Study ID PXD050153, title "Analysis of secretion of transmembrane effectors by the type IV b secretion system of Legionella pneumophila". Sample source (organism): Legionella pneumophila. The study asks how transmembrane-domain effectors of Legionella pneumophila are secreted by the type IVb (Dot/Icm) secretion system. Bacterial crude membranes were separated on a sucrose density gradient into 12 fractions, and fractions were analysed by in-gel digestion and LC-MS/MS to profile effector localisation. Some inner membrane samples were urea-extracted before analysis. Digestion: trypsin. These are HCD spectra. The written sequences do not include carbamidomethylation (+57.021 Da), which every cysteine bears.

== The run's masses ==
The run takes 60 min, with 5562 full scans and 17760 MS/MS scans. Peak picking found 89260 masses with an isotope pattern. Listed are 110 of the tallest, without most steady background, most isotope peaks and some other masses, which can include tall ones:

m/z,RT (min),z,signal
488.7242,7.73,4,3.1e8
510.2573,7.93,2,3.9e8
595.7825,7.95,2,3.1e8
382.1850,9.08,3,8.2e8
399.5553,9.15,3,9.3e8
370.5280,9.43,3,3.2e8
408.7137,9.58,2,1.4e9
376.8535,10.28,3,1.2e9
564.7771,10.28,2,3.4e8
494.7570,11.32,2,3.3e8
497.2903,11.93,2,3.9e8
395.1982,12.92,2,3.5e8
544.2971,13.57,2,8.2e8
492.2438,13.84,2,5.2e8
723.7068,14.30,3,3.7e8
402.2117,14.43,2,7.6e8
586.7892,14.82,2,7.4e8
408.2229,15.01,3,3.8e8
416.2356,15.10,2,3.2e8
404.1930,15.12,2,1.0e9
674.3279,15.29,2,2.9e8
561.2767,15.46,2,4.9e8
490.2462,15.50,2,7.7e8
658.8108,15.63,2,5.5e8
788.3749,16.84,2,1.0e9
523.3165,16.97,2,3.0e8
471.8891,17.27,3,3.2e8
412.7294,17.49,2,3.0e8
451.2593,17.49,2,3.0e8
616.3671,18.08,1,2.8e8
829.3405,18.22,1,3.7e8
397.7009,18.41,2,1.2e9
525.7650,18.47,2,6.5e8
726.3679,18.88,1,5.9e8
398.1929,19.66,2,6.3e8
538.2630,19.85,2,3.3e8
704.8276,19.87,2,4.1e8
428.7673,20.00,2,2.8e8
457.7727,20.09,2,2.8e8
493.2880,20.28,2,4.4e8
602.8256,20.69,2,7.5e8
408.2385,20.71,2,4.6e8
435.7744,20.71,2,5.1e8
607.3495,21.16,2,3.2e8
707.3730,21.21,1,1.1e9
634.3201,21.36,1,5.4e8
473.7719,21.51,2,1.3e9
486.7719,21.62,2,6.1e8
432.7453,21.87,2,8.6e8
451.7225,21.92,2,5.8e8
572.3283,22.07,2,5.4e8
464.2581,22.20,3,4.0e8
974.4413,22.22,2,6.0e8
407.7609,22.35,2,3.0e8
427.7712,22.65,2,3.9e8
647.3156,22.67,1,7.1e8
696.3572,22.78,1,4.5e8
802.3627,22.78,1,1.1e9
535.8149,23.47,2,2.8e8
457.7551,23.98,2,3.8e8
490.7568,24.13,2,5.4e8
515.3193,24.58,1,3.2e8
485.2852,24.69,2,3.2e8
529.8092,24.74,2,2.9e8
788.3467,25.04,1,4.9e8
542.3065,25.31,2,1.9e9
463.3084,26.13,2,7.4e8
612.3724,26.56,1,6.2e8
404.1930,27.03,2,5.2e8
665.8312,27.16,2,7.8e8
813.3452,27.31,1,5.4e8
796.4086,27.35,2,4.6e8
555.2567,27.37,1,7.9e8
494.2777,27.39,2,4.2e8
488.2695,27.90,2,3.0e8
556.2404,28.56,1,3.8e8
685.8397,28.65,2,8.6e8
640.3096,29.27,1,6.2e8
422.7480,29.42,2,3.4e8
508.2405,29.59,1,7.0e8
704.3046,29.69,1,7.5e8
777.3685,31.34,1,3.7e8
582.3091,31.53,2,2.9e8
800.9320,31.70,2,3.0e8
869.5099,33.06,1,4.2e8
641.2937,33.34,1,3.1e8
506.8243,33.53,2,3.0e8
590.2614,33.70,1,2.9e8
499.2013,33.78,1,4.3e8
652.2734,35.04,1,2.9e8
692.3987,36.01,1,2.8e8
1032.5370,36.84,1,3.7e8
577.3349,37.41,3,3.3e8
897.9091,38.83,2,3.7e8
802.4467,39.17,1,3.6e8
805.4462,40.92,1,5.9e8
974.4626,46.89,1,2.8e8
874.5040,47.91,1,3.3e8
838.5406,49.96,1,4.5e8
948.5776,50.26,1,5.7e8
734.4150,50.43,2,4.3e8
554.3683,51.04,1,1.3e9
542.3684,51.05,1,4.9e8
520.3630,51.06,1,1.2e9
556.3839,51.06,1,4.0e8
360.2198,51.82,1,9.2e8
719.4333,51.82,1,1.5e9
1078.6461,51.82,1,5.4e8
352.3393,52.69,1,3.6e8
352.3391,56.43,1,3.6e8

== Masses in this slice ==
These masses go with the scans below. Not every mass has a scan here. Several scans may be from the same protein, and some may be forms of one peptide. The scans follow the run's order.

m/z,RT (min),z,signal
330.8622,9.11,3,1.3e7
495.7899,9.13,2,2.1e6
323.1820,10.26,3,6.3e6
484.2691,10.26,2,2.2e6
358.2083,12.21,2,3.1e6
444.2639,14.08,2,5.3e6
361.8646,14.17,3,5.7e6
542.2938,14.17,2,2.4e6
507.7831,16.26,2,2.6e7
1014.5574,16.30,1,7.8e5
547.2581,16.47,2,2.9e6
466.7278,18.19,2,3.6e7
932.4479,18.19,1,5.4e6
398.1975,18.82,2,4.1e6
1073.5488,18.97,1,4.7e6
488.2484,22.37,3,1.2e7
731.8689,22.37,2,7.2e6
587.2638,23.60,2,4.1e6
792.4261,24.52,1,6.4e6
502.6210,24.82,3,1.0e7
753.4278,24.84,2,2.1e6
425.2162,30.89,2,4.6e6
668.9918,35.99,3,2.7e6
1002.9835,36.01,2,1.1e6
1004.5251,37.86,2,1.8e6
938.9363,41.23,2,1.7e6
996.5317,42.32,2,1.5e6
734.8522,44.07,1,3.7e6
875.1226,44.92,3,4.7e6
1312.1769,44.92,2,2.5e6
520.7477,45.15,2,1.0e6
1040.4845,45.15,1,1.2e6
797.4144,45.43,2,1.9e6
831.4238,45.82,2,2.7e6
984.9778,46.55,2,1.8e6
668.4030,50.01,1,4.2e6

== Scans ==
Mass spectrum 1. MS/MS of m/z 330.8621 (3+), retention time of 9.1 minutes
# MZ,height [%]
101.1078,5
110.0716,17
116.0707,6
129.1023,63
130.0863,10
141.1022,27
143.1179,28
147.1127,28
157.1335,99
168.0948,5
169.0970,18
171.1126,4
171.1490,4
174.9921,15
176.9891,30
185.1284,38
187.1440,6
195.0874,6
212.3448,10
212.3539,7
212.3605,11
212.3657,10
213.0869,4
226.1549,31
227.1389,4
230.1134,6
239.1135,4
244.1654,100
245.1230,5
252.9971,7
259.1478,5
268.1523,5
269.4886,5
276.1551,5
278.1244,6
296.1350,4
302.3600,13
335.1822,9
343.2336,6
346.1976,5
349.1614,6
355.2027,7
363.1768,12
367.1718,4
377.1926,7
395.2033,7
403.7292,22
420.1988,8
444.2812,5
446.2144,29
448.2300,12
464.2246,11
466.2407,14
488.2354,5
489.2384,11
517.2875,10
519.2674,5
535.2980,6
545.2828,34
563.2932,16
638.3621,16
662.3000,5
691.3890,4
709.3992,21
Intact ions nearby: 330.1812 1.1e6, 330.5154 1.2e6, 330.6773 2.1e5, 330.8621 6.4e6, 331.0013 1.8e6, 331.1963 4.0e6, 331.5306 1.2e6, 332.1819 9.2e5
Identified fragments:
- immonium K, 101.1078
- immonium H, 110.0716
- y(1)-H2O, 129.1023
- y(1)-NH3, 130.0863
- internal AP-CO, 141.1022
- y(1), 147.1127
- a(2), 157.1335
- internal AP, 169.0970
- b(2), 185.1284
- internal GH, 195.0874
- y(2)-H2O, 226.1549
- y(2)-NH3, 227.1389
- internal HT, 239.1135
- y(2), 244.1654
- y(8)+++, 269.4886
- internal GHT-H2O, 278.1244
- internal GHT, 296.1350
- y(3), 343.2336
- y(7)-H2O++, 346.1976
- y(7)++, 355.2027
- internal PAGH, 363.1768
- internal AGHT, 367.1718
- internal GHTV, 395.2033
- y(8)++, 403.7292
- y(4), 444.2812
- internal PAGHT, 464.2246
- internal PAGHTV, 563.2932
- y(6), 638.3621
- y(7)-H2O, 691.3890
- y(7), 709.3992
Sequences that fit: {"LAPAGHTVPK": "almost certain, 99%"}
From: Fe-S protein (JBJ86_12340, A0AAN5PL69)

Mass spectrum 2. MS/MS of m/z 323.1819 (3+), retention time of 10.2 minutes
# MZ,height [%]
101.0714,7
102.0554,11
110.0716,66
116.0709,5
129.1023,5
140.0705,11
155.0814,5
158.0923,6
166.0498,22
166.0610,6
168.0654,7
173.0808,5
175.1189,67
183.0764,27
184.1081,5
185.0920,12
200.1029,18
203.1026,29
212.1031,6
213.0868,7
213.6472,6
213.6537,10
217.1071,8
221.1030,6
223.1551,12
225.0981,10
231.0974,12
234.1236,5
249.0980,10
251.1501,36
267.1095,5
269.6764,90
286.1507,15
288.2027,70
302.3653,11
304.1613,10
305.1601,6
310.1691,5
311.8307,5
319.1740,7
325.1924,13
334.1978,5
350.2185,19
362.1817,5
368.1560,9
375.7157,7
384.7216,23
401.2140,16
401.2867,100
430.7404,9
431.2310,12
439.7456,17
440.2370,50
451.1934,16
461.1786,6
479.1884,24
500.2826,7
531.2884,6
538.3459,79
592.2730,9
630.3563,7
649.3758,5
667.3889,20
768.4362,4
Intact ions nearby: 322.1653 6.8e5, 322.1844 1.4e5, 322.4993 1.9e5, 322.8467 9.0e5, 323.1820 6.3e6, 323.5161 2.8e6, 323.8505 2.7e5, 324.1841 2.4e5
Identified fragments:
- immonium Q, 101.0714
- immonium E, 102.0554
- immonium H, 110.0716
- y(1)-NH3, 158.0923
- y(1), 175.1189
- b(2)-NH3, 183.0764
- b(2), 200.1029
- internal TE-CO, 203.1026
- internal TE-H2O, 213.0868
- internal HL-CO, 223.1551
- internal TE, 231.0974
- internal EH-H2O, 249.0980
- internal HL, 251.1501
- internal EH, 267.1095
- y(4)++, 269.6764
- y(2), 288.2027
- y(5)-H2O++, 325.1924
- y(5)++, 334.1978
- internal TEH, 368.1560
- y(6)-H2O++, 375.7157
- y(6)++, 384.7216
- y(3), 401.2867
- y(7)-H2O++, 439.7456
- y(7)-NH3++, 440.2370
- y(4), 538.3459
- y(5)-H2O, 649.3758
- y(5), 667.3889
- y(6), 768.4362
Sequences that fit: {"AQTEHLIR": "almost certain, 99%"}
From: Alpha/beta hydrolase (JBJ86_10725, A0AAN5PKK8)

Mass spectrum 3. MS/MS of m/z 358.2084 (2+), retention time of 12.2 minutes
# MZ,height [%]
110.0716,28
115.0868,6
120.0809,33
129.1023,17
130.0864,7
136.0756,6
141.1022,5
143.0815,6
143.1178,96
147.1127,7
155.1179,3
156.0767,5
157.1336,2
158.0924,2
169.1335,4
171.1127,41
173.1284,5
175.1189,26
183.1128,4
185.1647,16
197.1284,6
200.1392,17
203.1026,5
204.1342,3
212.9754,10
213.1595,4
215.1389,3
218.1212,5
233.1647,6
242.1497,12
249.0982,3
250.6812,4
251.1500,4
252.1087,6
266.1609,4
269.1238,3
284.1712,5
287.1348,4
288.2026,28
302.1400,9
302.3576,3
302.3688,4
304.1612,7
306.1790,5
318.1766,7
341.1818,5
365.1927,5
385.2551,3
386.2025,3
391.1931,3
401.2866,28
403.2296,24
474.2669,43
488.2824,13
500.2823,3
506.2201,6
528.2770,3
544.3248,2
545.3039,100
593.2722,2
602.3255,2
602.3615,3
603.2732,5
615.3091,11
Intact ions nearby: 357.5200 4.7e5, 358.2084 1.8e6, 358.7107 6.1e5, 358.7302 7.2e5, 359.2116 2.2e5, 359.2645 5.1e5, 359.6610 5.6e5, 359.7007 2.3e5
Identified fragments:
- internal AA-CO, 115.0868
- internal AA, 143.0815
- a(2), 143.1178
- y(1)-NH3, 158.0924
- b(2), 171.1127
- y(1), 175.1189
- b(3), 242.1497
- y(2)-NH3, 287.1348
- y(2), 304.1612
- y(3)-NH3, 386.2025
- y(3), 403.2296
- y(4), 474.2669
- y(5)-NH3, 528.2770
- y(5), 545.3039
Sequences that fit: {"GLAAVER": "highly likely, 85%", "none of these": "less likely, 15%"}
From: Alpha/beta hydrolase (JBJ86_10725, A0AAN5PKK8)

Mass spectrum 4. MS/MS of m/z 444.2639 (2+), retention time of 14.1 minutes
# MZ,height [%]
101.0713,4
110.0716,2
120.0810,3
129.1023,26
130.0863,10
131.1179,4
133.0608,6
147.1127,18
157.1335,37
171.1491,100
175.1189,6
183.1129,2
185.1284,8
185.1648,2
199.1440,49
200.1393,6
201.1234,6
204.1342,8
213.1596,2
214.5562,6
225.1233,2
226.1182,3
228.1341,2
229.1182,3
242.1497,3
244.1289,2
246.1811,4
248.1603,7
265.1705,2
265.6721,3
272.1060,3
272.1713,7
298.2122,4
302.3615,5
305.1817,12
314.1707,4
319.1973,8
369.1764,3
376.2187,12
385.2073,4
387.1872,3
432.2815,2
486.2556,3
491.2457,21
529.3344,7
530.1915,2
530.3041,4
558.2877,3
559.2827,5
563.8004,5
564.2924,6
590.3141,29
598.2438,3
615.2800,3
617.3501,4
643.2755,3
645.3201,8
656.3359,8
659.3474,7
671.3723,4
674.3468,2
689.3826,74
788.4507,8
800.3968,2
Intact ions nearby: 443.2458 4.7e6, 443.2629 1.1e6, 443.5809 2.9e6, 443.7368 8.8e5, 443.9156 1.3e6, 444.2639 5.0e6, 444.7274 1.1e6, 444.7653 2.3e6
Identified fragments:
- y(1)-H2O, 129.1023
- y(1)-NH3, 130.0863
- y(1), 147.1127
- a(2), 171.1491
- b(2), 199.1440
- y(2), 204.1342
- b(3), 298.2122
- y(3), 305.1817
- internal VVD, 314.1707
- y(4), 376.2187
- internal VVDA, 385.2073
- internal VDAT, 387.1872
- y(5), 491.2457
- y(6), 590.3141
- y(7)-H2O, 671.3723
- y(7), 689.3826
- y(8), 788.4507
Sequences that fit: {"VVVVDATGK": "almost certain, 99%"}
From: RNA-binding transcriptional accessory protein (C3928_15015, A0A2S6EUB8)

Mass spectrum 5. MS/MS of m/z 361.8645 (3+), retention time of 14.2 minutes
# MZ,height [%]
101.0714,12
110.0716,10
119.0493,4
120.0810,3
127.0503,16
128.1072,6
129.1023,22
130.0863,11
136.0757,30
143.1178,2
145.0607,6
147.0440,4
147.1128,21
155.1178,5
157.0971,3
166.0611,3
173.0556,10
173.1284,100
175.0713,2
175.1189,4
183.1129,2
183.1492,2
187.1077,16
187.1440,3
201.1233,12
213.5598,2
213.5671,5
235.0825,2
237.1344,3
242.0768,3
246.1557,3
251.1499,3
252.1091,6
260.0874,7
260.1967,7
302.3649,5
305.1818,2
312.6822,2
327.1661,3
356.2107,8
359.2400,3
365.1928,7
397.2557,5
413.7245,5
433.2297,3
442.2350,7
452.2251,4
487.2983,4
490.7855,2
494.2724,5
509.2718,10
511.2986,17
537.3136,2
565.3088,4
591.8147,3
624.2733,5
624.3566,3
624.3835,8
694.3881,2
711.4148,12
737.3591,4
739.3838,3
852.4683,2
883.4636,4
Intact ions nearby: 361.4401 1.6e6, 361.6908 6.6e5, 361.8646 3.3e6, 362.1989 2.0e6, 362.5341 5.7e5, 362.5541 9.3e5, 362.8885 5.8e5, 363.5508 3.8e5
Identified fragments:
- immonium H, 110.0716
- y(1)-H2O, 129.1023
- y(1)-NH3, 130.0863
- internal GD-CO, 145.0607
- y(1), 147.1128
- internal VG, 157.0971
- internal GD, 173.0556
- a(2), 173.1284
- b(2)-H2O, 183.1129
- b(2), 201.1233
- internal GDS-H2O, 242.0768
- internal HI, 251.1499
- internal NH, 252.1091
- internal GDS, 260.0874
- y(2), 260.1967
- y(6)++, 356.2107
- internal LNH, 365.1928
- y(3), 397.2557
- y(7)++, 413.7245
- y(8)-H2O++, 433.2297
- y(8)++, 442.2350
- internal SLNH, 452.2251
- y(4)-NH3, 494.2724
- y(4), 511.2986
- y(5), 624.3835
- y(6)-NH3, 694.3881
- y(6), 711.4148
- y(8), 883.4636
Sequences that fit: {"TVGDSLNHIK": "almost certain, 99%"}
From: Alpha/beta hydrolase (JBJ86_10725, A0AAN5PKK8)

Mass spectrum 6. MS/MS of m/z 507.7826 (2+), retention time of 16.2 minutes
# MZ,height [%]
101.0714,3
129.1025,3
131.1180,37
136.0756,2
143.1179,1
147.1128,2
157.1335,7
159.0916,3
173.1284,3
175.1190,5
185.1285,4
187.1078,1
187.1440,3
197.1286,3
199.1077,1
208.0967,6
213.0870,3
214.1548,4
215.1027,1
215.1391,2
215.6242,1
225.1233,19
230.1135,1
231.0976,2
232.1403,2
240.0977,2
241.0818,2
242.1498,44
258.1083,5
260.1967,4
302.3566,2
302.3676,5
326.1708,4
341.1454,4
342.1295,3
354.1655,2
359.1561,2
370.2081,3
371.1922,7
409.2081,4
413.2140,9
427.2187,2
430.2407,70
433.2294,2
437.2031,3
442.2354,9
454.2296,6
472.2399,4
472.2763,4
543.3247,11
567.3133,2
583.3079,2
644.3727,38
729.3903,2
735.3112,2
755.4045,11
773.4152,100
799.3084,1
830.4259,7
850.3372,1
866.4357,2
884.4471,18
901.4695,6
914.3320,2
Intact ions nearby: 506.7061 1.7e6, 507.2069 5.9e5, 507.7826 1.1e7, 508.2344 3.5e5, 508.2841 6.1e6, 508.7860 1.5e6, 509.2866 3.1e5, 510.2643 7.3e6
Identified fragments:
- immonium Q, 101.0714
- y(1), 175.1190
- internal TI-CO, 187.1440
- internal TI-H2O, 197.1286
- internal PT, 199.1077
- internal ET-H2O, 213.0870
- a(2), 214.1548
- internal TI, 215.1391
- y(4)++, 215.6242
- b(2)-NH3, 225.1233
- internal QE-CO, 230.1135
- internal ET, 231.0976
- y(2), 232.1403
- internal QE-H2O, 240.0977
- b(2), 242.1498
- internal QE, 258.1083
- internal QET-H2O, 341.1454
- b(3)-NH3, 354.1655
- internal QET, 359.1561
- b(3), 371.1922
- y(4)-NH3, 413.2140
- y(4), 430.2407
- y(8)-H2O++, 442.2354
- b(4)-H2O, 454.2296
- b(4), 472.2399
- y(5), 543.3247
- b(5)-H2O, 567.3133
- y(6), 644.3727
- y(7)-H2O, 755.4045
- y(7), 773.4152
- y(8)-NH3, 884.4471
- y(8), 901.4695
Sequences that fit: {"LQETIPTGR": "almost certain, 99%"}
From: Fe-S protein (JBJ86_12340, A0AAN5PL69)

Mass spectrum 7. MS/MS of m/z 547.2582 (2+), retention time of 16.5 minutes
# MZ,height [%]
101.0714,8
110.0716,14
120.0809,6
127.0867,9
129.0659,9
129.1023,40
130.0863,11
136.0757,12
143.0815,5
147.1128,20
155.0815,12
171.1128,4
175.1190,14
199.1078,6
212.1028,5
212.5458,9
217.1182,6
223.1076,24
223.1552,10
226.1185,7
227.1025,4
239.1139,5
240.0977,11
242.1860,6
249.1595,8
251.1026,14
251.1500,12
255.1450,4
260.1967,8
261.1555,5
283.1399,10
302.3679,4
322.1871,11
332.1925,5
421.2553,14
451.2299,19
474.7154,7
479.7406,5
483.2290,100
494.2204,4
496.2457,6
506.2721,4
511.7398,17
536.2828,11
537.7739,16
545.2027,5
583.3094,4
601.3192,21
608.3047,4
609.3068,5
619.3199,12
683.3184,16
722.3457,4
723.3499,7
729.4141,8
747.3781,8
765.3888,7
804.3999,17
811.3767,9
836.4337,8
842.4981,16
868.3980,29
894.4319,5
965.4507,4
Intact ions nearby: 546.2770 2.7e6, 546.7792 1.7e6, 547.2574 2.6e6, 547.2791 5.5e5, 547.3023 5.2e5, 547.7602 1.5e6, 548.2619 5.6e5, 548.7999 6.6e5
Identified fragments:
- a(2), 101.0714
- immonium F, 120.0809
- b(2), 129.0659
- y(1), 175.1190
- internal GPG, 212.1028
- b(3), 226.1185
- a(4), 255.1450
- b(4), 283.1399
- y(2), 322.1871
- y(3), 421.2553
- y(8)-CH4SO++, 451.2299
- y(8)-NH3++, 474.7154
- y(9)-CH4SO++, 479.7406
- y(8)++, 483.2290
- y(9)++, 511.7398
- y(4), 536.2828
- internal PGQM[Oxidation]D, 545.2027
- y(5)-CH4SO, 619.3199
- y(5), 683.3184
- y(6)-CH4SO, 747.3781
- y(7)-CH4SO, 804.3999
- y(6), 811.3767
- y(7), 868.3980
- y(8), 965.4507
Sequences that fit: {"AGPGQM[Oxidation]DVFR": "almost certain, 99%"}
From: Alpha/beta hydrolase (JBJ86_10725, A0AAN5PKK8)

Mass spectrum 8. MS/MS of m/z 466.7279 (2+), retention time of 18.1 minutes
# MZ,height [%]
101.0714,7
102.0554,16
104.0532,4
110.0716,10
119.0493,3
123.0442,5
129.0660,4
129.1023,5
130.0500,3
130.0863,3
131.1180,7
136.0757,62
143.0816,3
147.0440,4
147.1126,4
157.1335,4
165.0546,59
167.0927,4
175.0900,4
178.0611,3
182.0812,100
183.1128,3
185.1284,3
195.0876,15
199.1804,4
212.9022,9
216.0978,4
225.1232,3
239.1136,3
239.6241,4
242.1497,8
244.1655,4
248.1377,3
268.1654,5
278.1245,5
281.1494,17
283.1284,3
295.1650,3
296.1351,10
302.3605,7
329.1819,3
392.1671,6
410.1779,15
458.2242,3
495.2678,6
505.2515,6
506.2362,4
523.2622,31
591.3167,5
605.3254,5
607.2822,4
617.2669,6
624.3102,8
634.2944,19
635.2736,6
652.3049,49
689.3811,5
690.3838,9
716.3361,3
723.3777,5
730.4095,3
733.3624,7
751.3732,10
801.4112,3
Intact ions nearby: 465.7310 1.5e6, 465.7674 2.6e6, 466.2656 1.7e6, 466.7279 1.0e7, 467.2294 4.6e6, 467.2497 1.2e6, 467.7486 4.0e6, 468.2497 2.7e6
Identified fragments:
- immonium E, 102.0554
- immonium H, 110.0716
- immonium Y, 136.0757
- a(2), 167.0927
- y(1), 182.0812
- b(2), 195.0876
- internal TN, 216.0978
- internal HT, 239.1136
- b(3)-H2O, 278.1245
- y(2), 281.1494
- b(3), 296.1351
- internal TNL, 329.1819
- b(4)-H2O, 392.1671
- b(4), 410.1779
- internal TNLE, 458.2242
- a(5), 495.2678
- b(5)-H2O, 505.2515
- b(5)-NH3, 506.2362
- b(5), 523.2622
- a(6), 624.3102
- b(6)-H2O, 634.2944
- b(6)-NH3, 635.2736
- b(6), 652.3049
- a(7), 723.3777
- b(7)-H2O, 733.3624
- b(7), 751.3732
Sequences that fit: {"GHTNLEVY": "almost certain, 99%"}
From: Fe-S protein (JBJ86_12340, A0AAN5PL69)

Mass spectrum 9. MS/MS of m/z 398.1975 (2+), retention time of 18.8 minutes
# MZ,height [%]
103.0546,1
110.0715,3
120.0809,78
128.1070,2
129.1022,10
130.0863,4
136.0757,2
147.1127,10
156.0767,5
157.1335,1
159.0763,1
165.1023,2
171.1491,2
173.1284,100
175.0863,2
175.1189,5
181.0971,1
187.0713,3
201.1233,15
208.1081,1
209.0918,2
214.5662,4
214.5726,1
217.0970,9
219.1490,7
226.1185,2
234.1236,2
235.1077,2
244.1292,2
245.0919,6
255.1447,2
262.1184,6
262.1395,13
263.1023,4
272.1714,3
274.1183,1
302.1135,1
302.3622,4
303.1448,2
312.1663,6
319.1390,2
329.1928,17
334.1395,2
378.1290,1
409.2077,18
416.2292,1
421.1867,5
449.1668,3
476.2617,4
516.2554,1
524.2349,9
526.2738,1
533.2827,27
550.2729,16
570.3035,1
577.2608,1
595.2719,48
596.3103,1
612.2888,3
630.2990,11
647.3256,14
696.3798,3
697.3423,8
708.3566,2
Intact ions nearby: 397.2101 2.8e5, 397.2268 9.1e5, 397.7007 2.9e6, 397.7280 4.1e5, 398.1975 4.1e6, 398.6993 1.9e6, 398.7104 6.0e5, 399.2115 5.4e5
Identified fragments: nothing assigned
Sequences that fit: no confident match
Part of the spectrum fits: FNGFGPR (2+), giving y(1) 175.1189, b(2) 262.1184, y(2) 272.1714, b(3) 319.1390, y(3) 329.1928, y(4) 476.2617, y(5) 533.2827, y(6) 647.3256

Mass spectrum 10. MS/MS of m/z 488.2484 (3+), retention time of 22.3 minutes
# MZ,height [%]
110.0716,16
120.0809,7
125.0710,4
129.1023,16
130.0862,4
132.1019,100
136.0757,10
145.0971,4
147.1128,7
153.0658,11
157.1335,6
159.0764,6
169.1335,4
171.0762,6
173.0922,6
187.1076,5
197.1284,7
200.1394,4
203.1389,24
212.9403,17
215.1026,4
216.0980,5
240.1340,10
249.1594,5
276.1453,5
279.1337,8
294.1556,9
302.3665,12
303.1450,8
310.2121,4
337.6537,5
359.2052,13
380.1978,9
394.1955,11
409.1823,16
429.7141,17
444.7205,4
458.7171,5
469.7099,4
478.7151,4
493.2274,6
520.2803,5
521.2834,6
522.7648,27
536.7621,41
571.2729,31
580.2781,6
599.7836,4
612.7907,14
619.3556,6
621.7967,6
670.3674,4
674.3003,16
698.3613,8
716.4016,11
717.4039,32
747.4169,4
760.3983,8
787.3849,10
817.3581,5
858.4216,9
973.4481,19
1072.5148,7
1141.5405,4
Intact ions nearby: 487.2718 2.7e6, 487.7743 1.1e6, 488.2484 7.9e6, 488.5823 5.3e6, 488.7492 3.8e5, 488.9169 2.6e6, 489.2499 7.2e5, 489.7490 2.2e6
Identified fragments:
- immonium H, 110.0716
- a(2), 129.1023
- y(1), 132.1019
- internal TA-CO, 145.0971
- internal TA, 173.0922
- internal VS, 187.1076
- y(2), 203.1389
- internal DV, 215.1026
- b(3)-H2O, 276.1453
- b(3), 294.1556
- b(6)++, 337.6537
- b(7)++, 394.1955
- b(8)++, 429.7141
- b(9)-NH3++, 478.7151
- b(10)++, 536.7621
- b(11)-H2O++, 571.2729
- b(11)++, 580.2781
- b(12)-H2O++, 621.7967
- b(6), 674.3003
- b(7), 787.3849
- b(8), 858.4216
- b(9), 973.4481
- b(10), 1072.5148
- b(11)-H2O, 1141.5405
Sequences that fit: {"GVHENHLADVSTAL": "almost certain, 99%"}
From: Fe-S protein (JBJ86_12340, A0AAN5PL69)

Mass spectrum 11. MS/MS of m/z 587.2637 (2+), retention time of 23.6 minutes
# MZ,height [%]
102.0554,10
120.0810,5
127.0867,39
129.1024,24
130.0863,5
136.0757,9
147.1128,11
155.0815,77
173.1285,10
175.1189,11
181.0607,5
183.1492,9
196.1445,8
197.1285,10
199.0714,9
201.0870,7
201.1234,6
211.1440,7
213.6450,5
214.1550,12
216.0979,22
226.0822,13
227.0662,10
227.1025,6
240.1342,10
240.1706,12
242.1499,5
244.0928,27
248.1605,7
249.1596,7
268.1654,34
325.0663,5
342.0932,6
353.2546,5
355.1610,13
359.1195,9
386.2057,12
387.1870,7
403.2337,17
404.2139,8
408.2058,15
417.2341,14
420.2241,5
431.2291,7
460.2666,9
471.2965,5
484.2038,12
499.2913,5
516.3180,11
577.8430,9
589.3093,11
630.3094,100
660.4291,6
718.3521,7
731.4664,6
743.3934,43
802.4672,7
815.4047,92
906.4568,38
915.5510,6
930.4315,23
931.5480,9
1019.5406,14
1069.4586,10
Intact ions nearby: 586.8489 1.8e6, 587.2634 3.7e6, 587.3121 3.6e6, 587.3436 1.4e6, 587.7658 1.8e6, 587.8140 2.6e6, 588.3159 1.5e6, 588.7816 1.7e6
Identified fragments:
- immonium E, 102.0554
- y(1), 175.1189
- a(2), 216.0979
- b(2)-H2O, 226.0822
- b(2)-NH3, 227.0662
- b(2), 244.0928
- b(3)-NH3, 342.0932
- b(3), 359.1195
- y(6)++, 408.2058
- y(3), 460.2666
- y(4), 589.3093
- y(5), 718.3521
- y(6), 815.4047
- y(7), 930.4315
Sequences that fit: {"NEDPEEWVR": "highly likely, 95%"}
From: Alpha/beta hydrolase (JBJ86_10725, A0AAN5PKK8)
Probably co-isolated: GPLYLPEQEK (2+), giving y(1) 147.1128, b(2) 155.0815, b(3) 268.1654, y(3) 404.2139, b(4) 431.2291, y(5) 630.3094, y(6) 743.3934, y(7) 906.4568, y(8) 1019.5406

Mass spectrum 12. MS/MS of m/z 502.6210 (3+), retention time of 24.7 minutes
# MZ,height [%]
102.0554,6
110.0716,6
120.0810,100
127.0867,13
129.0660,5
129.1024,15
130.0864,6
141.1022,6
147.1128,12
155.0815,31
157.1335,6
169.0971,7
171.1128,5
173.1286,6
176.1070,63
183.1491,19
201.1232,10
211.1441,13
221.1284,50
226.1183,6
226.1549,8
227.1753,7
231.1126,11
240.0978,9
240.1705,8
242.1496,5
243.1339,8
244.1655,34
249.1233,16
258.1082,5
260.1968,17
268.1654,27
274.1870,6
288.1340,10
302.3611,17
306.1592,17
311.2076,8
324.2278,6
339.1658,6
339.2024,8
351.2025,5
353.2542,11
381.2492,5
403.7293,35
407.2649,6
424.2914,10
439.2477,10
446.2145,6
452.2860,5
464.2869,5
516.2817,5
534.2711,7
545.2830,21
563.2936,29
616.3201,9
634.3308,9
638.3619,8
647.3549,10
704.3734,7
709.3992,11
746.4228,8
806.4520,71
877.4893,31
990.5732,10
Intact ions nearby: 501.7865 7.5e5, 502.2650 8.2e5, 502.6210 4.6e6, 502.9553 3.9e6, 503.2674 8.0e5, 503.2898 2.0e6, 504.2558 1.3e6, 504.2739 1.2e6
Against scan 1, this peptide measures about 515.28 Da heavier. The peaks in common include that scan's y(1), y(2), y(6), y(7) and y(8)++.
Identified fragments:
- immonium H, 110.0716
- immonium F, 120.0810
- internal GP-CO, 127.0867
- internal AG, 129.0660
- y(1)-H2O, 129.1024
- y(1)-NH3, 130.0864
- internal AP-CO, 141.1022
- y(1), 147.1128
- internal GP, 155.0815
- internal AP, 169.0971
- internal TV-CO, 173.1286
- internal PL-CO, 183.1491
- internal TV, 201.1232
- internal PL, 211.1441
- a(2), 221.1284
- internal PAG, 226.1183
- y(2)-H2O, 226.1549
- internal LL, 227.1753
- b(2)-H2O, 231.1126
- y(2), 244.1655
- b(2), 249.1233
- internal GPL, 268.1654
- b(3)-H2O, 288.1340
- internal PLL, 324.2278
- internal GPLL, 381.2492
- y(8)++, 403.7293
- y(9)++, 439.2477
- b(5), 516.2817
- internal PAGHTV, 563.2936
- y(6), 638.3619
- y(7), 709.3992
- y(8), 806.4520
- y(9), 877.4893
- y(10), 990.5732
Sequences that fit: {"FTGPLLAPAGHTVPK": "almost certain, 99%"}
From: Fe-S protein (JBJ86_12340, A0AAN5PL69)

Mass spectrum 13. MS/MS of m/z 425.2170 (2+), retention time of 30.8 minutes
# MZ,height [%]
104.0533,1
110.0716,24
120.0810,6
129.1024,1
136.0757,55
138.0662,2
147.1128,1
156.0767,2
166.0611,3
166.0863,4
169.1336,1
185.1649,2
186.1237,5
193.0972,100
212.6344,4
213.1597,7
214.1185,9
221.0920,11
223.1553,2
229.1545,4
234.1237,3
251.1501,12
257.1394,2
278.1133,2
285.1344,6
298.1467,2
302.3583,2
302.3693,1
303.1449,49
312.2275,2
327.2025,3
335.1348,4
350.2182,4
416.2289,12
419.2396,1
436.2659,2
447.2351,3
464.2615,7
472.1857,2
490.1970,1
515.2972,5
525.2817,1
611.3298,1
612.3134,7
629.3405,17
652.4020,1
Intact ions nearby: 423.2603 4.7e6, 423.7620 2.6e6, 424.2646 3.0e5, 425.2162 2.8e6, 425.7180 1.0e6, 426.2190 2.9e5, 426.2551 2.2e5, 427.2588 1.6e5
Identified fragments:
- immonium H, 110.0716
- immonium F, 120.0810
- immonium Y, 136.0757
- y(1), 166.0863
- internal VI-CO, 185.1649
- internal NV-CO, 186.1237
- a(2), 193.0972
- internal VI, 213.1597
- internal NV, 214.1185
- b(2), 221.0920
- internal IH-CO, 223.1553
- internal IH, 251.1501
- internal YN, 278.1133
- y(2)-H2O, 285.1344
- y(2), 303.1449
- internal NVI, 327.2025
- b(3), 335.1348
- internal VIH, 350.2182
- y(3), 416.2289
- internal NVIH, 464.2615
- y(4), 515.2972
- y(5)-NH3, 612.3134
- y(5), 629.3405
Sequences that fit: {"GYNVIHF": "almost certain, 98%"}
From: Alpha/beta hydrolase (JBJ86_10725, A0AAN5PKK8)

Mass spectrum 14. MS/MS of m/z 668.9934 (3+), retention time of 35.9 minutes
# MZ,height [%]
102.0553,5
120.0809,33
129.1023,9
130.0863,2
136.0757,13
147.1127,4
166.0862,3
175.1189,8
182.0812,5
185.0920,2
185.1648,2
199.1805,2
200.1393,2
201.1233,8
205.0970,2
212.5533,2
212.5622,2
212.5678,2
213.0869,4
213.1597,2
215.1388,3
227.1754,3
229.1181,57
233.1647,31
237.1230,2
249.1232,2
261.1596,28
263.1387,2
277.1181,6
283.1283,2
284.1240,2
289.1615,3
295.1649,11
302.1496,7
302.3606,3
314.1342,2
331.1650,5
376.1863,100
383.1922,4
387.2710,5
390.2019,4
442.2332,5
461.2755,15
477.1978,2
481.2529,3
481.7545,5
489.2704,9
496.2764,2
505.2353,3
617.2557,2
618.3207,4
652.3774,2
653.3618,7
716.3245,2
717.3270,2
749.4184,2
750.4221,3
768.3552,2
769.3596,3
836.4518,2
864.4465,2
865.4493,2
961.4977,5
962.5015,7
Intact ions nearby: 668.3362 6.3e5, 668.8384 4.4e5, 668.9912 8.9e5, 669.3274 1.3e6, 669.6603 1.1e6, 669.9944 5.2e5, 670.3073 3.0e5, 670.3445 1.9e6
Identified fragments:
- immonium E, 102.0553
- immonium F, 120.0809
- y(1)-H2O, 129.1023
- y(1)-NH3, 130.0863
- immonium Y, 136.0757
- y(1), 147.1127
- y(8)++, 481.2529
- y(6), 749.4184
- b(6), 768.3552
- y(7), 864.4465
- y(8), 961.4977
Sequences that fit: {"KYPDTYFEPDFEQVVK": "highly likely, 90%"}
From: Alpha/beta hydrolase (JBJ86_10725, A0AAN5PKK8)

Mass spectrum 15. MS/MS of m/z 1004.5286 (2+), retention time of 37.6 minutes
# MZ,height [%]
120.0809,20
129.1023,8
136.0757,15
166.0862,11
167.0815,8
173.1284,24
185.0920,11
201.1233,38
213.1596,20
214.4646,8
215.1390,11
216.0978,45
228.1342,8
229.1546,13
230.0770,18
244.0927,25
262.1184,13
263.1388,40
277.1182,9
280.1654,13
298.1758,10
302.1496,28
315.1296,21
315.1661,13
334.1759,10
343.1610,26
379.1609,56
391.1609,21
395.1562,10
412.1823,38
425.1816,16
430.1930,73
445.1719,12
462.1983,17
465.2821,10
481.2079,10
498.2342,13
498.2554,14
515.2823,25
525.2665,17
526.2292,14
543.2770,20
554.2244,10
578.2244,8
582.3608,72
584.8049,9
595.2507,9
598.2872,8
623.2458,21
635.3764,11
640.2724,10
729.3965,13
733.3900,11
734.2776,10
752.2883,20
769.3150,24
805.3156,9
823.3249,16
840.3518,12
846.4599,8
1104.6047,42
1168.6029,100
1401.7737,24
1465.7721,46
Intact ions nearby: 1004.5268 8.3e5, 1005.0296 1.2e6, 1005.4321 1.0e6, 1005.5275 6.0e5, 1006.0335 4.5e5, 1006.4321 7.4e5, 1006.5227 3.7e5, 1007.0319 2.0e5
Identified fragments:
- y(1)-H2O, 129.1023
- a(2), 173.1284
- b(2), 201.1233
- internal LPS-H2O, 280.1654
- internal LPS, 298.1758
- b(3), 315.1661
- internal IND, 343.1610
- b(4)-H2O, 412.1823
- b(4), 430.1930
- a(5), 515.2823
- b(5)-H2O, 525.2665
- b(5), 543.2770
- y(5), 582.3608
- y(10)++, 584.8049
- y(6), 729.3965
- y(13)++, 733.3900
- y(10)-CH4SO, 1104.6047
- y(10), 1168.6029
- y(13)-CH4SO, 1401.7737
- y(13), 1465.7721
Sequences that fit: {"SINDLPSIPNEVM[Oxidation]PPQLK": "highly likely, 90%"}
From: Alpha/beta hydrolase (JBJ86_10725, A0AAN5PKK8)

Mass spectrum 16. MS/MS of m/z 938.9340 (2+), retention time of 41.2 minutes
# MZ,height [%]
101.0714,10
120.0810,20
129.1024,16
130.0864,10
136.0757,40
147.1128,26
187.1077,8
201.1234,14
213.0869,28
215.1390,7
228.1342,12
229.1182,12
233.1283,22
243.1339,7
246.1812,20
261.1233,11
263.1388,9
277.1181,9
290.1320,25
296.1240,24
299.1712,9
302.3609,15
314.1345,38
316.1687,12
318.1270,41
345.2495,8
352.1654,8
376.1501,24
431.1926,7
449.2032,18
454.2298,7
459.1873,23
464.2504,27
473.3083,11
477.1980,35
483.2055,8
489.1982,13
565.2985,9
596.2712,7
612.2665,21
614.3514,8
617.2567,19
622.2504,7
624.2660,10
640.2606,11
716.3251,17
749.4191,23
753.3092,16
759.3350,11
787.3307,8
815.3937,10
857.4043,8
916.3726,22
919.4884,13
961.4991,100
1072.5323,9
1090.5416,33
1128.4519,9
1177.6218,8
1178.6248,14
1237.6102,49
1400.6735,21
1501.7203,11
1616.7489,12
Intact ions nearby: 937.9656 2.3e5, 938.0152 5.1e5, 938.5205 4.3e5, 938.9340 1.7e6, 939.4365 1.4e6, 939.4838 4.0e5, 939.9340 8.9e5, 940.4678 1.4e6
Relative to scan 14, the neutral mass is about 128.10 Da lighter. Shared peaks include scan 14's y(1), y(6) and y(8). Moved by the same mass: scan 14's b(6) to 640.2606 (b(5) here).
Identified fragments:
- immonium Q, 101.0714
- immonium F, 120.0810
- y(1)-H2O, 129.1024
- y(1)-NH3, 130.0864
- immonium Y, 136.0757
- y(1), 147.1128
- internal PD, 213.0869
- internal QV, 228.1342
- a(2), 233.1283
- y(2), 246.1812
- b(2), 261.1233
- internal FE, 277.1181
- internal PDT-H2O, 296.1240
- internal PDT, 314.1345
- y(3), 345.2495
- b(3), 376.1501
- a(4), 449.2032
- b(4)-H2O, 459.1873
- y(4), 473.3083
- b(4), 477.1980
- internal FEPD, 489.1982
- a(5), 612.2665
- internal PDFEQ, 617.2567
- b(5)-H2O, 622.2504
- internal PDTYF, 624.2660
- b(5), 640.2606
- internal PDFEQV, 716.3251
- y(6), 749.4191
- internal PDTYFE, 753.3092
- a(6), 759.3350
- b(6), 787.3307
- y(14)++, 857.4043
- b(7), 916.3726
- y(8), 961.4991
- y(9)-H2O, 1072.5323
- y(9), 1090.5416
- b(9), 1128.4519
- y(10), 1237.6102
- y(11), 1400.6735
- y(12), 1501.7203
- y(13), 1616.7489
Sequences that fit: {"YPDTYFEPDFEQVVK": "almost certain, 99%"}
From: Alpha/beta hydrolase (JBJ86_10725, A0AAN5PKK8)

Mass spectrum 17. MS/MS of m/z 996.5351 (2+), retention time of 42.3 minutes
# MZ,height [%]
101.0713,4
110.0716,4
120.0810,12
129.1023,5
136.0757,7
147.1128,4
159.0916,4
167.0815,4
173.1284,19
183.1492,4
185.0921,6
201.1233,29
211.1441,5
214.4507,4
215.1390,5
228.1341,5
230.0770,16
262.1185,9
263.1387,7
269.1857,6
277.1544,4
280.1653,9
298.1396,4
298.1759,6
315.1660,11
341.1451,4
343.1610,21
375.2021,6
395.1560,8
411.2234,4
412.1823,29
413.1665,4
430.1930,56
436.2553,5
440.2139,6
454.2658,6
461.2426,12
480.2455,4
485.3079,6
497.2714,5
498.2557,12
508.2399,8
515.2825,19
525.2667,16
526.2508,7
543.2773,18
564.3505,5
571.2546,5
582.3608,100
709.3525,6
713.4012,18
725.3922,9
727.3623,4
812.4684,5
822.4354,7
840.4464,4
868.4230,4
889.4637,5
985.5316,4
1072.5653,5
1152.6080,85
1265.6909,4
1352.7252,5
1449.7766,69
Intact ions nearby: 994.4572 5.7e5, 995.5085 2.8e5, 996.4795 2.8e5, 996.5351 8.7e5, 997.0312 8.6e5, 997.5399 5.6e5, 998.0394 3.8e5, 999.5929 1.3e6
Compared with scan 15, this peptide measures about 15.99 Da lighter. Recurring here: that scan's b(2), b(3), b(4), b(5) and y(5). Shifted by that mass, divided by the ion's charge: scan 15's y(6) to 713.4012, y(10) to 1152.6080, y(13) to 1449.7766, y(13)++ to 725.3922.
Identified fragments:
- immonium Q, 101.0713
- y(1)-H2O, 129.1023
- y(1), 147.1128
- internal PS-H2O, 167.0815
- a(2), 173.1284
- internal LP-CO, 183.1492
- internal PS, 185.0921
- b(2), 201.1233
- internal LP, 211.1441
- internal IN, 228.1341
- internal ND, 230.0770
- internal LPS-H2O, 280.1653
- b(3)-NH3, 298.1396
- internal LPS, 298.1759
- b(3), 315.1660
- internal PNE, 341.1451
- internal IND, 343.1610
- b(4)-H2O, 412.1823
- b(4)-NH3, 413.1665
- b(4), 430.1930
- internal PPQL, 436.2553
- internal NDLP, 440.2139
- y(4), 485.3079
- a(5), 515.2825
- b(5)-H2O, 525.2667
- b(5)-NH3, 526.2508
- b(5), 543.2773
- internal PNEVM, 571.2546
- y(5), 582.3608
- b(7)-H2O, 709.3525
- y(6), 713.4012
- y(13)++, 725.3922
- b(7), 727.3623
- y(7), 812.4684
- b(8)-H2O, 822.4354
- b(8), 840.4464
- y(10), 1152.6080
- y(11), 1265.6909
- y(12), 1352.7252
- y(13), 1449.7766
Sequences that fit: {"SINDLPSIPNEVMPPQLK": "highly likely, 90%"}
From: Alpha/beta hydrolase (JBJ86_10725, A0AAN5PKK8)

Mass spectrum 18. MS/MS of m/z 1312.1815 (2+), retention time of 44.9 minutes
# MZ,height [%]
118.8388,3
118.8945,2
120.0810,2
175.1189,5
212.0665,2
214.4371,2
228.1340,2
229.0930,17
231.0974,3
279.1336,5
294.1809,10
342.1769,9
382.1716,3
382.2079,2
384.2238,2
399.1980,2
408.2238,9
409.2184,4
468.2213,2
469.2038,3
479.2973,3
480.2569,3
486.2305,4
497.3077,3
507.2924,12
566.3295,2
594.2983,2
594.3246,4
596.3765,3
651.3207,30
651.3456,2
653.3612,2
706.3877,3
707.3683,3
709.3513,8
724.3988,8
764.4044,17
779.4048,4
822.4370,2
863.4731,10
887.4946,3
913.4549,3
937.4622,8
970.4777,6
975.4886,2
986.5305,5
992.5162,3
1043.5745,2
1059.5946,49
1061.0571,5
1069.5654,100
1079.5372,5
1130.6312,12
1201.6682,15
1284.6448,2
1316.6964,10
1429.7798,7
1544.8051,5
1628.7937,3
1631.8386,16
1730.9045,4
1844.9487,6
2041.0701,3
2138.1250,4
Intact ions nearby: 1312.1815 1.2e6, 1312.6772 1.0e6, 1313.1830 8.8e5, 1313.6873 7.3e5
Identified fragments:
- immonium F, 120.0810
- y(1), 175.1189
- b(2)-NH3, 212.0665
- internal NI, 228.1340
- b(2), 229.0930
- internal PPV, 294.1809
- b(3), 342.1769
- b(4)-NH3, 382.1716
- internal VIGN, 384.2238
- b(4), 399.1980
- internal PPVN, 408.2238
- y(3), 409.2184
- b(5)-H2O, 468.2213
- b(5)-NH3, 469.2038
- y(4), 480.2569
- b(5), 486.2305
- internal PPVNV, 507.2924
- y(5), 594.2983
- internal PPVNVS, 594.3246
- y(6), 651.3207
- y(14)-H2O++, 706.3877
- y(7), 764.4044
- b(8), 779.4048
- y(8), 863.4731
- b(10)-NH3, 975.4886
- b(10), 992.5162
- y(10), 1059.5946
- y(21)-NH3++, 1061.0571
- y(21)++, 1069.5654
- y(11), 1130.6312
- y(12), 1201.6682
- y(13), 1316.6964
- y(14), 1429.7798
- y(15), 1544.8051
- y(16), 1631.8386
- y(17), 1730.9045
- y(18), 1844.9487
- y(20), 2041.0701
- y(21), 2138.1250
Sequences that fit: {"NNIGSPPVNVSDLDAAPVVIGNASFR": "almost certain, 99%"}
From: Fe-S protein (JBJ86_12340, A0AAN5PL69)

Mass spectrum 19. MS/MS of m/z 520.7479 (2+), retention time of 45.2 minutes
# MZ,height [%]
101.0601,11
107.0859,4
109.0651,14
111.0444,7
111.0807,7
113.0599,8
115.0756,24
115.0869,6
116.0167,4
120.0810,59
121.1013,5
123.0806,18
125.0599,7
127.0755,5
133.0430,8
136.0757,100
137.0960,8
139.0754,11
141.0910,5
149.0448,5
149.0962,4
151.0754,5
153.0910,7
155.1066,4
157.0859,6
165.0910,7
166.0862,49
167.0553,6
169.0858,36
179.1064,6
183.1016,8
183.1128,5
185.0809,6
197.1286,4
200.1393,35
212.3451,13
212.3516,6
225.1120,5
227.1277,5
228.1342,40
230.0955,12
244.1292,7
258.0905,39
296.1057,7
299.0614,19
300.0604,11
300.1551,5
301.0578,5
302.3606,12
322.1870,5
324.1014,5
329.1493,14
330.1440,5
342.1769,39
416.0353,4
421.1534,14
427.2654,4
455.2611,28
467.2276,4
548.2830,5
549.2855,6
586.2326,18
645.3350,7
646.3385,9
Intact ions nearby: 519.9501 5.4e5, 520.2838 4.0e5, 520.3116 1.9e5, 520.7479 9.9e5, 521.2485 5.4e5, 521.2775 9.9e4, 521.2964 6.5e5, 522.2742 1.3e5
Identified fragments:
- immonium F, 120.0810
- immonium C(cam), 133.0430
- immonium Y, 136.0757
- y(1), 166.0862
- a(2), 200.1393
- b(2), 228.1342
- internal PC-CO, 230.0955
- internal PC, 258.0905
- internal CY-CO, 296.1057
- internal CY, 324.1014
- y(2), 329.1493
- b(3), 342.1769
- internal PCY, 421.1534
- a(4), 427.2654
- b(4), 455.2611
- y(4), 586.2326
Sequences that fit: {"NINLPCYF": "highly likely, 95%"}
From: Alpha/beta hydrolase (JBJ86_10725, A0AAN5PKK8)

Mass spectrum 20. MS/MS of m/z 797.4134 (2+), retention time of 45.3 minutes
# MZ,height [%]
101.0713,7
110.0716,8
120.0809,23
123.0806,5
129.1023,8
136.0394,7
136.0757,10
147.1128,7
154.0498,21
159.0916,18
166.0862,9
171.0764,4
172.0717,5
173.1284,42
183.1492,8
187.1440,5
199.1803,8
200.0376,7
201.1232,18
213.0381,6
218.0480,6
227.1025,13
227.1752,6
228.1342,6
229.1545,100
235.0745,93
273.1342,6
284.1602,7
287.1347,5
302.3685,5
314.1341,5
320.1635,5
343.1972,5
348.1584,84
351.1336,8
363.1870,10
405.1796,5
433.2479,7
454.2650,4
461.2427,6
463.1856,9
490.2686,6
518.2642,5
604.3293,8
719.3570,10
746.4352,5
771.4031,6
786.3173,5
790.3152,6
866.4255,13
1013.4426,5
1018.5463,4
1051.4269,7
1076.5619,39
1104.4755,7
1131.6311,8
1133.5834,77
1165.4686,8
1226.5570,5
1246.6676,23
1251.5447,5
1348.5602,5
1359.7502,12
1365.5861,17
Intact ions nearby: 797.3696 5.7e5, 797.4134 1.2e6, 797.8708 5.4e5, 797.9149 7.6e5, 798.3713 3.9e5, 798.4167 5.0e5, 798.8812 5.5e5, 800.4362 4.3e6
Identified fragments:
- immonium Q, 101.0713
- immonium F, 120.0809
- y(1)-H2O, 129.1023
- y(1), 147.1128
- b(2)-CH4SO, 171.0764
- internal LL-CO, 199.1803
- internal LL, 227.1752
- b(2), 235.0745
- b(3)-CH4SO, 284.1602
- a(3), 320.1635
- internal QIT, 343.1972
- b(3), 348.1584
- y(3), 363.1870
- a(4), 433.2479
- b(5)-CH4SO, 454.2650
- b(4), 461.2427
- a(5), 490.2686
- b(5), 518.2642
- y(5), 604.3293
- y(6), 719.3570
- y(7), 866.4255
- y(9), 1076.5619
- y(10), 1133.5834
- y(11), 1246.6676
- y(12), 1359.7502
Sequences that fit: {"SM[Oxidation]LLGPIFDQITDK": "almost certain, 99%"}
From: Oligoketide cyclase/lipid transport protein (ratA, A0A131MLJ1)

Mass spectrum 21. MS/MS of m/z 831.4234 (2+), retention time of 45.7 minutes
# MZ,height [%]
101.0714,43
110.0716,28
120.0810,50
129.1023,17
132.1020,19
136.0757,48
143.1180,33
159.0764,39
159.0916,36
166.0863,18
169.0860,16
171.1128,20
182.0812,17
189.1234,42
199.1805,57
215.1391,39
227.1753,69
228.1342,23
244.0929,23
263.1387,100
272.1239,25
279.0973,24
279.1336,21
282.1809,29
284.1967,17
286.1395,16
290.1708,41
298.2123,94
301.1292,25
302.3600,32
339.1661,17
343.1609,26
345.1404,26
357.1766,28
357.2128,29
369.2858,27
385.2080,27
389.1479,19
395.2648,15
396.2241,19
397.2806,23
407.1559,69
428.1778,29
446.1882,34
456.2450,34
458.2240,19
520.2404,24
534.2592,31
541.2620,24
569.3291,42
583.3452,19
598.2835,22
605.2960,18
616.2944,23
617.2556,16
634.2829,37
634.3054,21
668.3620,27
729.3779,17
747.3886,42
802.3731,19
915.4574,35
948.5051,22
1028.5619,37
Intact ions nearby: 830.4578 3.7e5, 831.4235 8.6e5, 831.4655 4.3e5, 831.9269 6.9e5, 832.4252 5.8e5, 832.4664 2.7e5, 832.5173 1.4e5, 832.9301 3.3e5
Identified fragments:
- immonium Q, 101.0714
- y(1), 132.1020
- immonium Y, 136.0757
- y(2)-H2O, 171.1128
- y(2), 189.1234
- b(2), 279.0973
- internal PAL, 282.1809
- internal LLG, 284.1967
- y(3), 290.1708
- internal ALL, 298.2123
- internal GTDA, 345.1404
- internal DQL, 357.1766
- b(3)-H2O, 389.1479
- internal PALL, 395.2648
- internal LNPA, 396.2241
- b(3), 407.1559
- y(5)-H2O, 458.2240
- b(4), 520.2404
- y(7)-H2O, 616.2944
- b(5)-NH3, 617.2556
- b(5), 634.2829
- y(7), 634.3054
- y(8)-H2O, 729.3779
- y(8), 747.3886
- b(7), 802.3731
- b(8), 915.4574
- y(11), 1028.5619
Sequences that fit: {"YDQLNPALLGTDATGL": "almost certain, 99%"}
From: Fe-S protein (JBJ86_12340, A0AAN5PL69)

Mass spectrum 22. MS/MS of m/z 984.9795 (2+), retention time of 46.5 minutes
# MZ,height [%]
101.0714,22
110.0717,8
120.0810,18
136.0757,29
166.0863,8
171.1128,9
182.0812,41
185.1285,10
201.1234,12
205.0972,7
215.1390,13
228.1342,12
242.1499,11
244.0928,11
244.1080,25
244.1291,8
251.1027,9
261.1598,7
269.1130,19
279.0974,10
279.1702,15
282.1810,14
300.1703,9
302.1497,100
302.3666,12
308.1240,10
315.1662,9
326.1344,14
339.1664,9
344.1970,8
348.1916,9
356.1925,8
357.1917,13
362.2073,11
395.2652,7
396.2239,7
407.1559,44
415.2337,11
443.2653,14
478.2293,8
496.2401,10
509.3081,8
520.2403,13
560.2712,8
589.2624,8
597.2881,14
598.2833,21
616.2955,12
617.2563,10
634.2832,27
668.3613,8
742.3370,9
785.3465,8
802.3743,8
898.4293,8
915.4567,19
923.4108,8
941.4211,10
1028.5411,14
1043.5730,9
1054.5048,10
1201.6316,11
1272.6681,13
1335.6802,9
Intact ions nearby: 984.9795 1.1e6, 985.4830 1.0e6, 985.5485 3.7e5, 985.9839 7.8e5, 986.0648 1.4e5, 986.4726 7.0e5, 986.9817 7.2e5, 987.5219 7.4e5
Against scan 21, this peptide measures about 307.11 Da heavier. The peaks in common include that scan's b(2), b(3), b(4), b(5), b(7) and b(8). Shifted by that mass: scan 21's y(2) to 496.2401 (y(5) here), y(3) to 597.2881 (y(6) here), y(7) to 941.4211 (y(10) here), y(8) to 1054.5048 (y(11) here), y(11) to 1335.6802 (y(14) here).
Identified fragments:
- immonium Q, 101.0714
- immonium Y, 136.0757
- y(1), 182.0812
- internal GLG, 228.1342
- a(2), 251.1027
- y(2), 269.1130
- b(2), 279.0974
- internal PAL, 282.1810
- y(3)-H2O, 308.1240
- internal GLGS, 315.1662
- y(3), 326.1344
- internal QLN, 356.1925
- internal PALL, 395.2652
- internal LNPA, 396.2239
- b(3), 407.1559
- y(5)-H2O, 478.2293
- y(5), 496.2401
- b(4), 520.2403
- y(6), 597.2881
- b(5)-NH3, 617.2563
- b(5), 634.2832
- b(7)-NH3, 785.3465
- b(7), 802.3743
- b(8)-NH3, 898.4293
- b(8), 915.4567
- y(10)-H2O, 923.4108
- y(10), 941.4211
- b(9), 1028.5411
- y(11), 1054.5048
- y(14), 1335.6802
Sequences that fit: {"YDQLNPALLGTDATGLGSY": "almost certain, 99%"}
From: Fe-S protein (JBJ86_12340, A0AAN5PL69)

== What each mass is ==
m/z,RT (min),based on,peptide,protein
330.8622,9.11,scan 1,LAPAGHTVPK,Fe-S protein (A0AAN5PL69)
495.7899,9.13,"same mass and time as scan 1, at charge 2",LAPAGHTVPK,Fe-S protein (A0AAN5PL69)
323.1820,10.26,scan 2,AQTEHLIR,Alpha/beta hydrolase (A0AAN5PKK8)
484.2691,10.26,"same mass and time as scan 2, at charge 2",AQTEHLIR,Alpha/beta hydrolase (A0AAN5PKK8)
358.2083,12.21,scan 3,GLAAVER,Alpha/beta hydrolase (A0AAN5PKK8)
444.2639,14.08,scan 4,VVVVDATGK,RNA-binding transcriptional accessory protein (A0A2S6EUB8)
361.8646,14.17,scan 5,TVGDSLNHIK,Alpha/beta hydrolase (A0AAN5PKK8)
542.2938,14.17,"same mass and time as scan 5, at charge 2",TVGDSLNHIK,Alpha/beta hydrolase (A0AAN5PKK8)
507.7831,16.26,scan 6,LQETIPTGR,Fe-S protein (A0AAN5PL69)
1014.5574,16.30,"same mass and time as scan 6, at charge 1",LQETIPTGR,Fe-S protein (A0AAN5PL69)
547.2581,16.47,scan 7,AGPGQM[Oxidation]DVFR,Alpha/beta hydrolase (A0AAN5PKK8)
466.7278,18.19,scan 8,GHTNLEVY,Fe-S protein (A0AAN5PL69)
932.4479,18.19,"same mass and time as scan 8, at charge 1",GHTNLEVY,Fe-S protein (A0AAN5PL69)
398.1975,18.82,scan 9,no label,-
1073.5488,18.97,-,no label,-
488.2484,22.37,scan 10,GVHENHLADVSTAL,Fe-S protein (A0AAN5PL69)
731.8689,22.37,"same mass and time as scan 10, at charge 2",GVHENHLADVSTAL,Fe-S protein (A0AAN5PL69)
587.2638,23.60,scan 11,NEDPEEWVR,Alpha/beta hydrolase (A0AAN5PKK8)
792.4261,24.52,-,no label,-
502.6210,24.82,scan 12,FTGPLLAPAGHTVPK,Fe-S protein (A0AAN5PL69)
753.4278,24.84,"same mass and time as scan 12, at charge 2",FTGPLLAPAGHTVPK,Fe-S protein (A0AAN5PL69)
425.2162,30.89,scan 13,GYNVIHF,Alpha/beta hydrolase (A0AAN5PKK8)
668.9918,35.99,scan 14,KYPDTYFEPDFEQVVK,Alpha/beta hydrolase (A0AAN5PKK8)
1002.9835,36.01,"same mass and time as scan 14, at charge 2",KYPDTYFEPDFEQVVK,Alpha/beta hydrolase (A0AAN5PKK8)
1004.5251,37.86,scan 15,SINDLPSIPNEVM[Oxidation]PPQLK,Alpha/beta hydrolase (A0AAN5PKK8)
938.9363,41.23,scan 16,YPDTYFEPDFEQVVK,Alpha/beta hydrolase (A0AAN5PKK8)
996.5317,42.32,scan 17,SINDLPSIPNEVMPPQLK,Alpha/beta hydrolase (A0AAN5PKK8)
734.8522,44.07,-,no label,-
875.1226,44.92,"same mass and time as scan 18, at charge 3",NNIGSPPVNVSDLDAAPVVIGNASFR,Fe-S protein (A0AAN5PL69)
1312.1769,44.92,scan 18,NNIGSPPVNVSDLDAAPVVIGNASFR,Fe-S protein (A0AAN5PL69)
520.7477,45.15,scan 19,NINLPCYF,Alpha/beta hydrolase (A0AAN5PKK8)
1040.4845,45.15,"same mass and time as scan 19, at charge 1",NINLPCYF,Alpha/beta hydrolase (A0AAN5PKK8)
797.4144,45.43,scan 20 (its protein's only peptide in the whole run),SM[Oxidation]LLGPIFDQITDK,ratA (rests on one peptide)
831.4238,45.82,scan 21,YDQLNPALLGTDATGL,Fe-S protein (A0AAN5PL69)
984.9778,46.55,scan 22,YDQLNPALLGTDATGLGSY,Fe-S protein (A0AAN5PL69)
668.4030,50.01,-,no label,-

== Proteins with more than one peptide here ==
- Scans 1, 6, 8, 10, 12, 18, 21 and 22: 8 peptides of Fe-S protein (JBJ86_12340, A0AAN5PL69). These scans cover residues 32-54, 108-121, 141-168 and 263-288 of its 333 residues.
- Scans 2, 3, 5, 7, 11, 13, 14, 15, 16, 17 and 19: 10 peptides of Alpha/beta hydrolase (JBJ86_10725, A0AAN5PKK8). These scans cover residues 49-57, 138-145, 176-215, 288-313 and 331-340 of its 402 residues.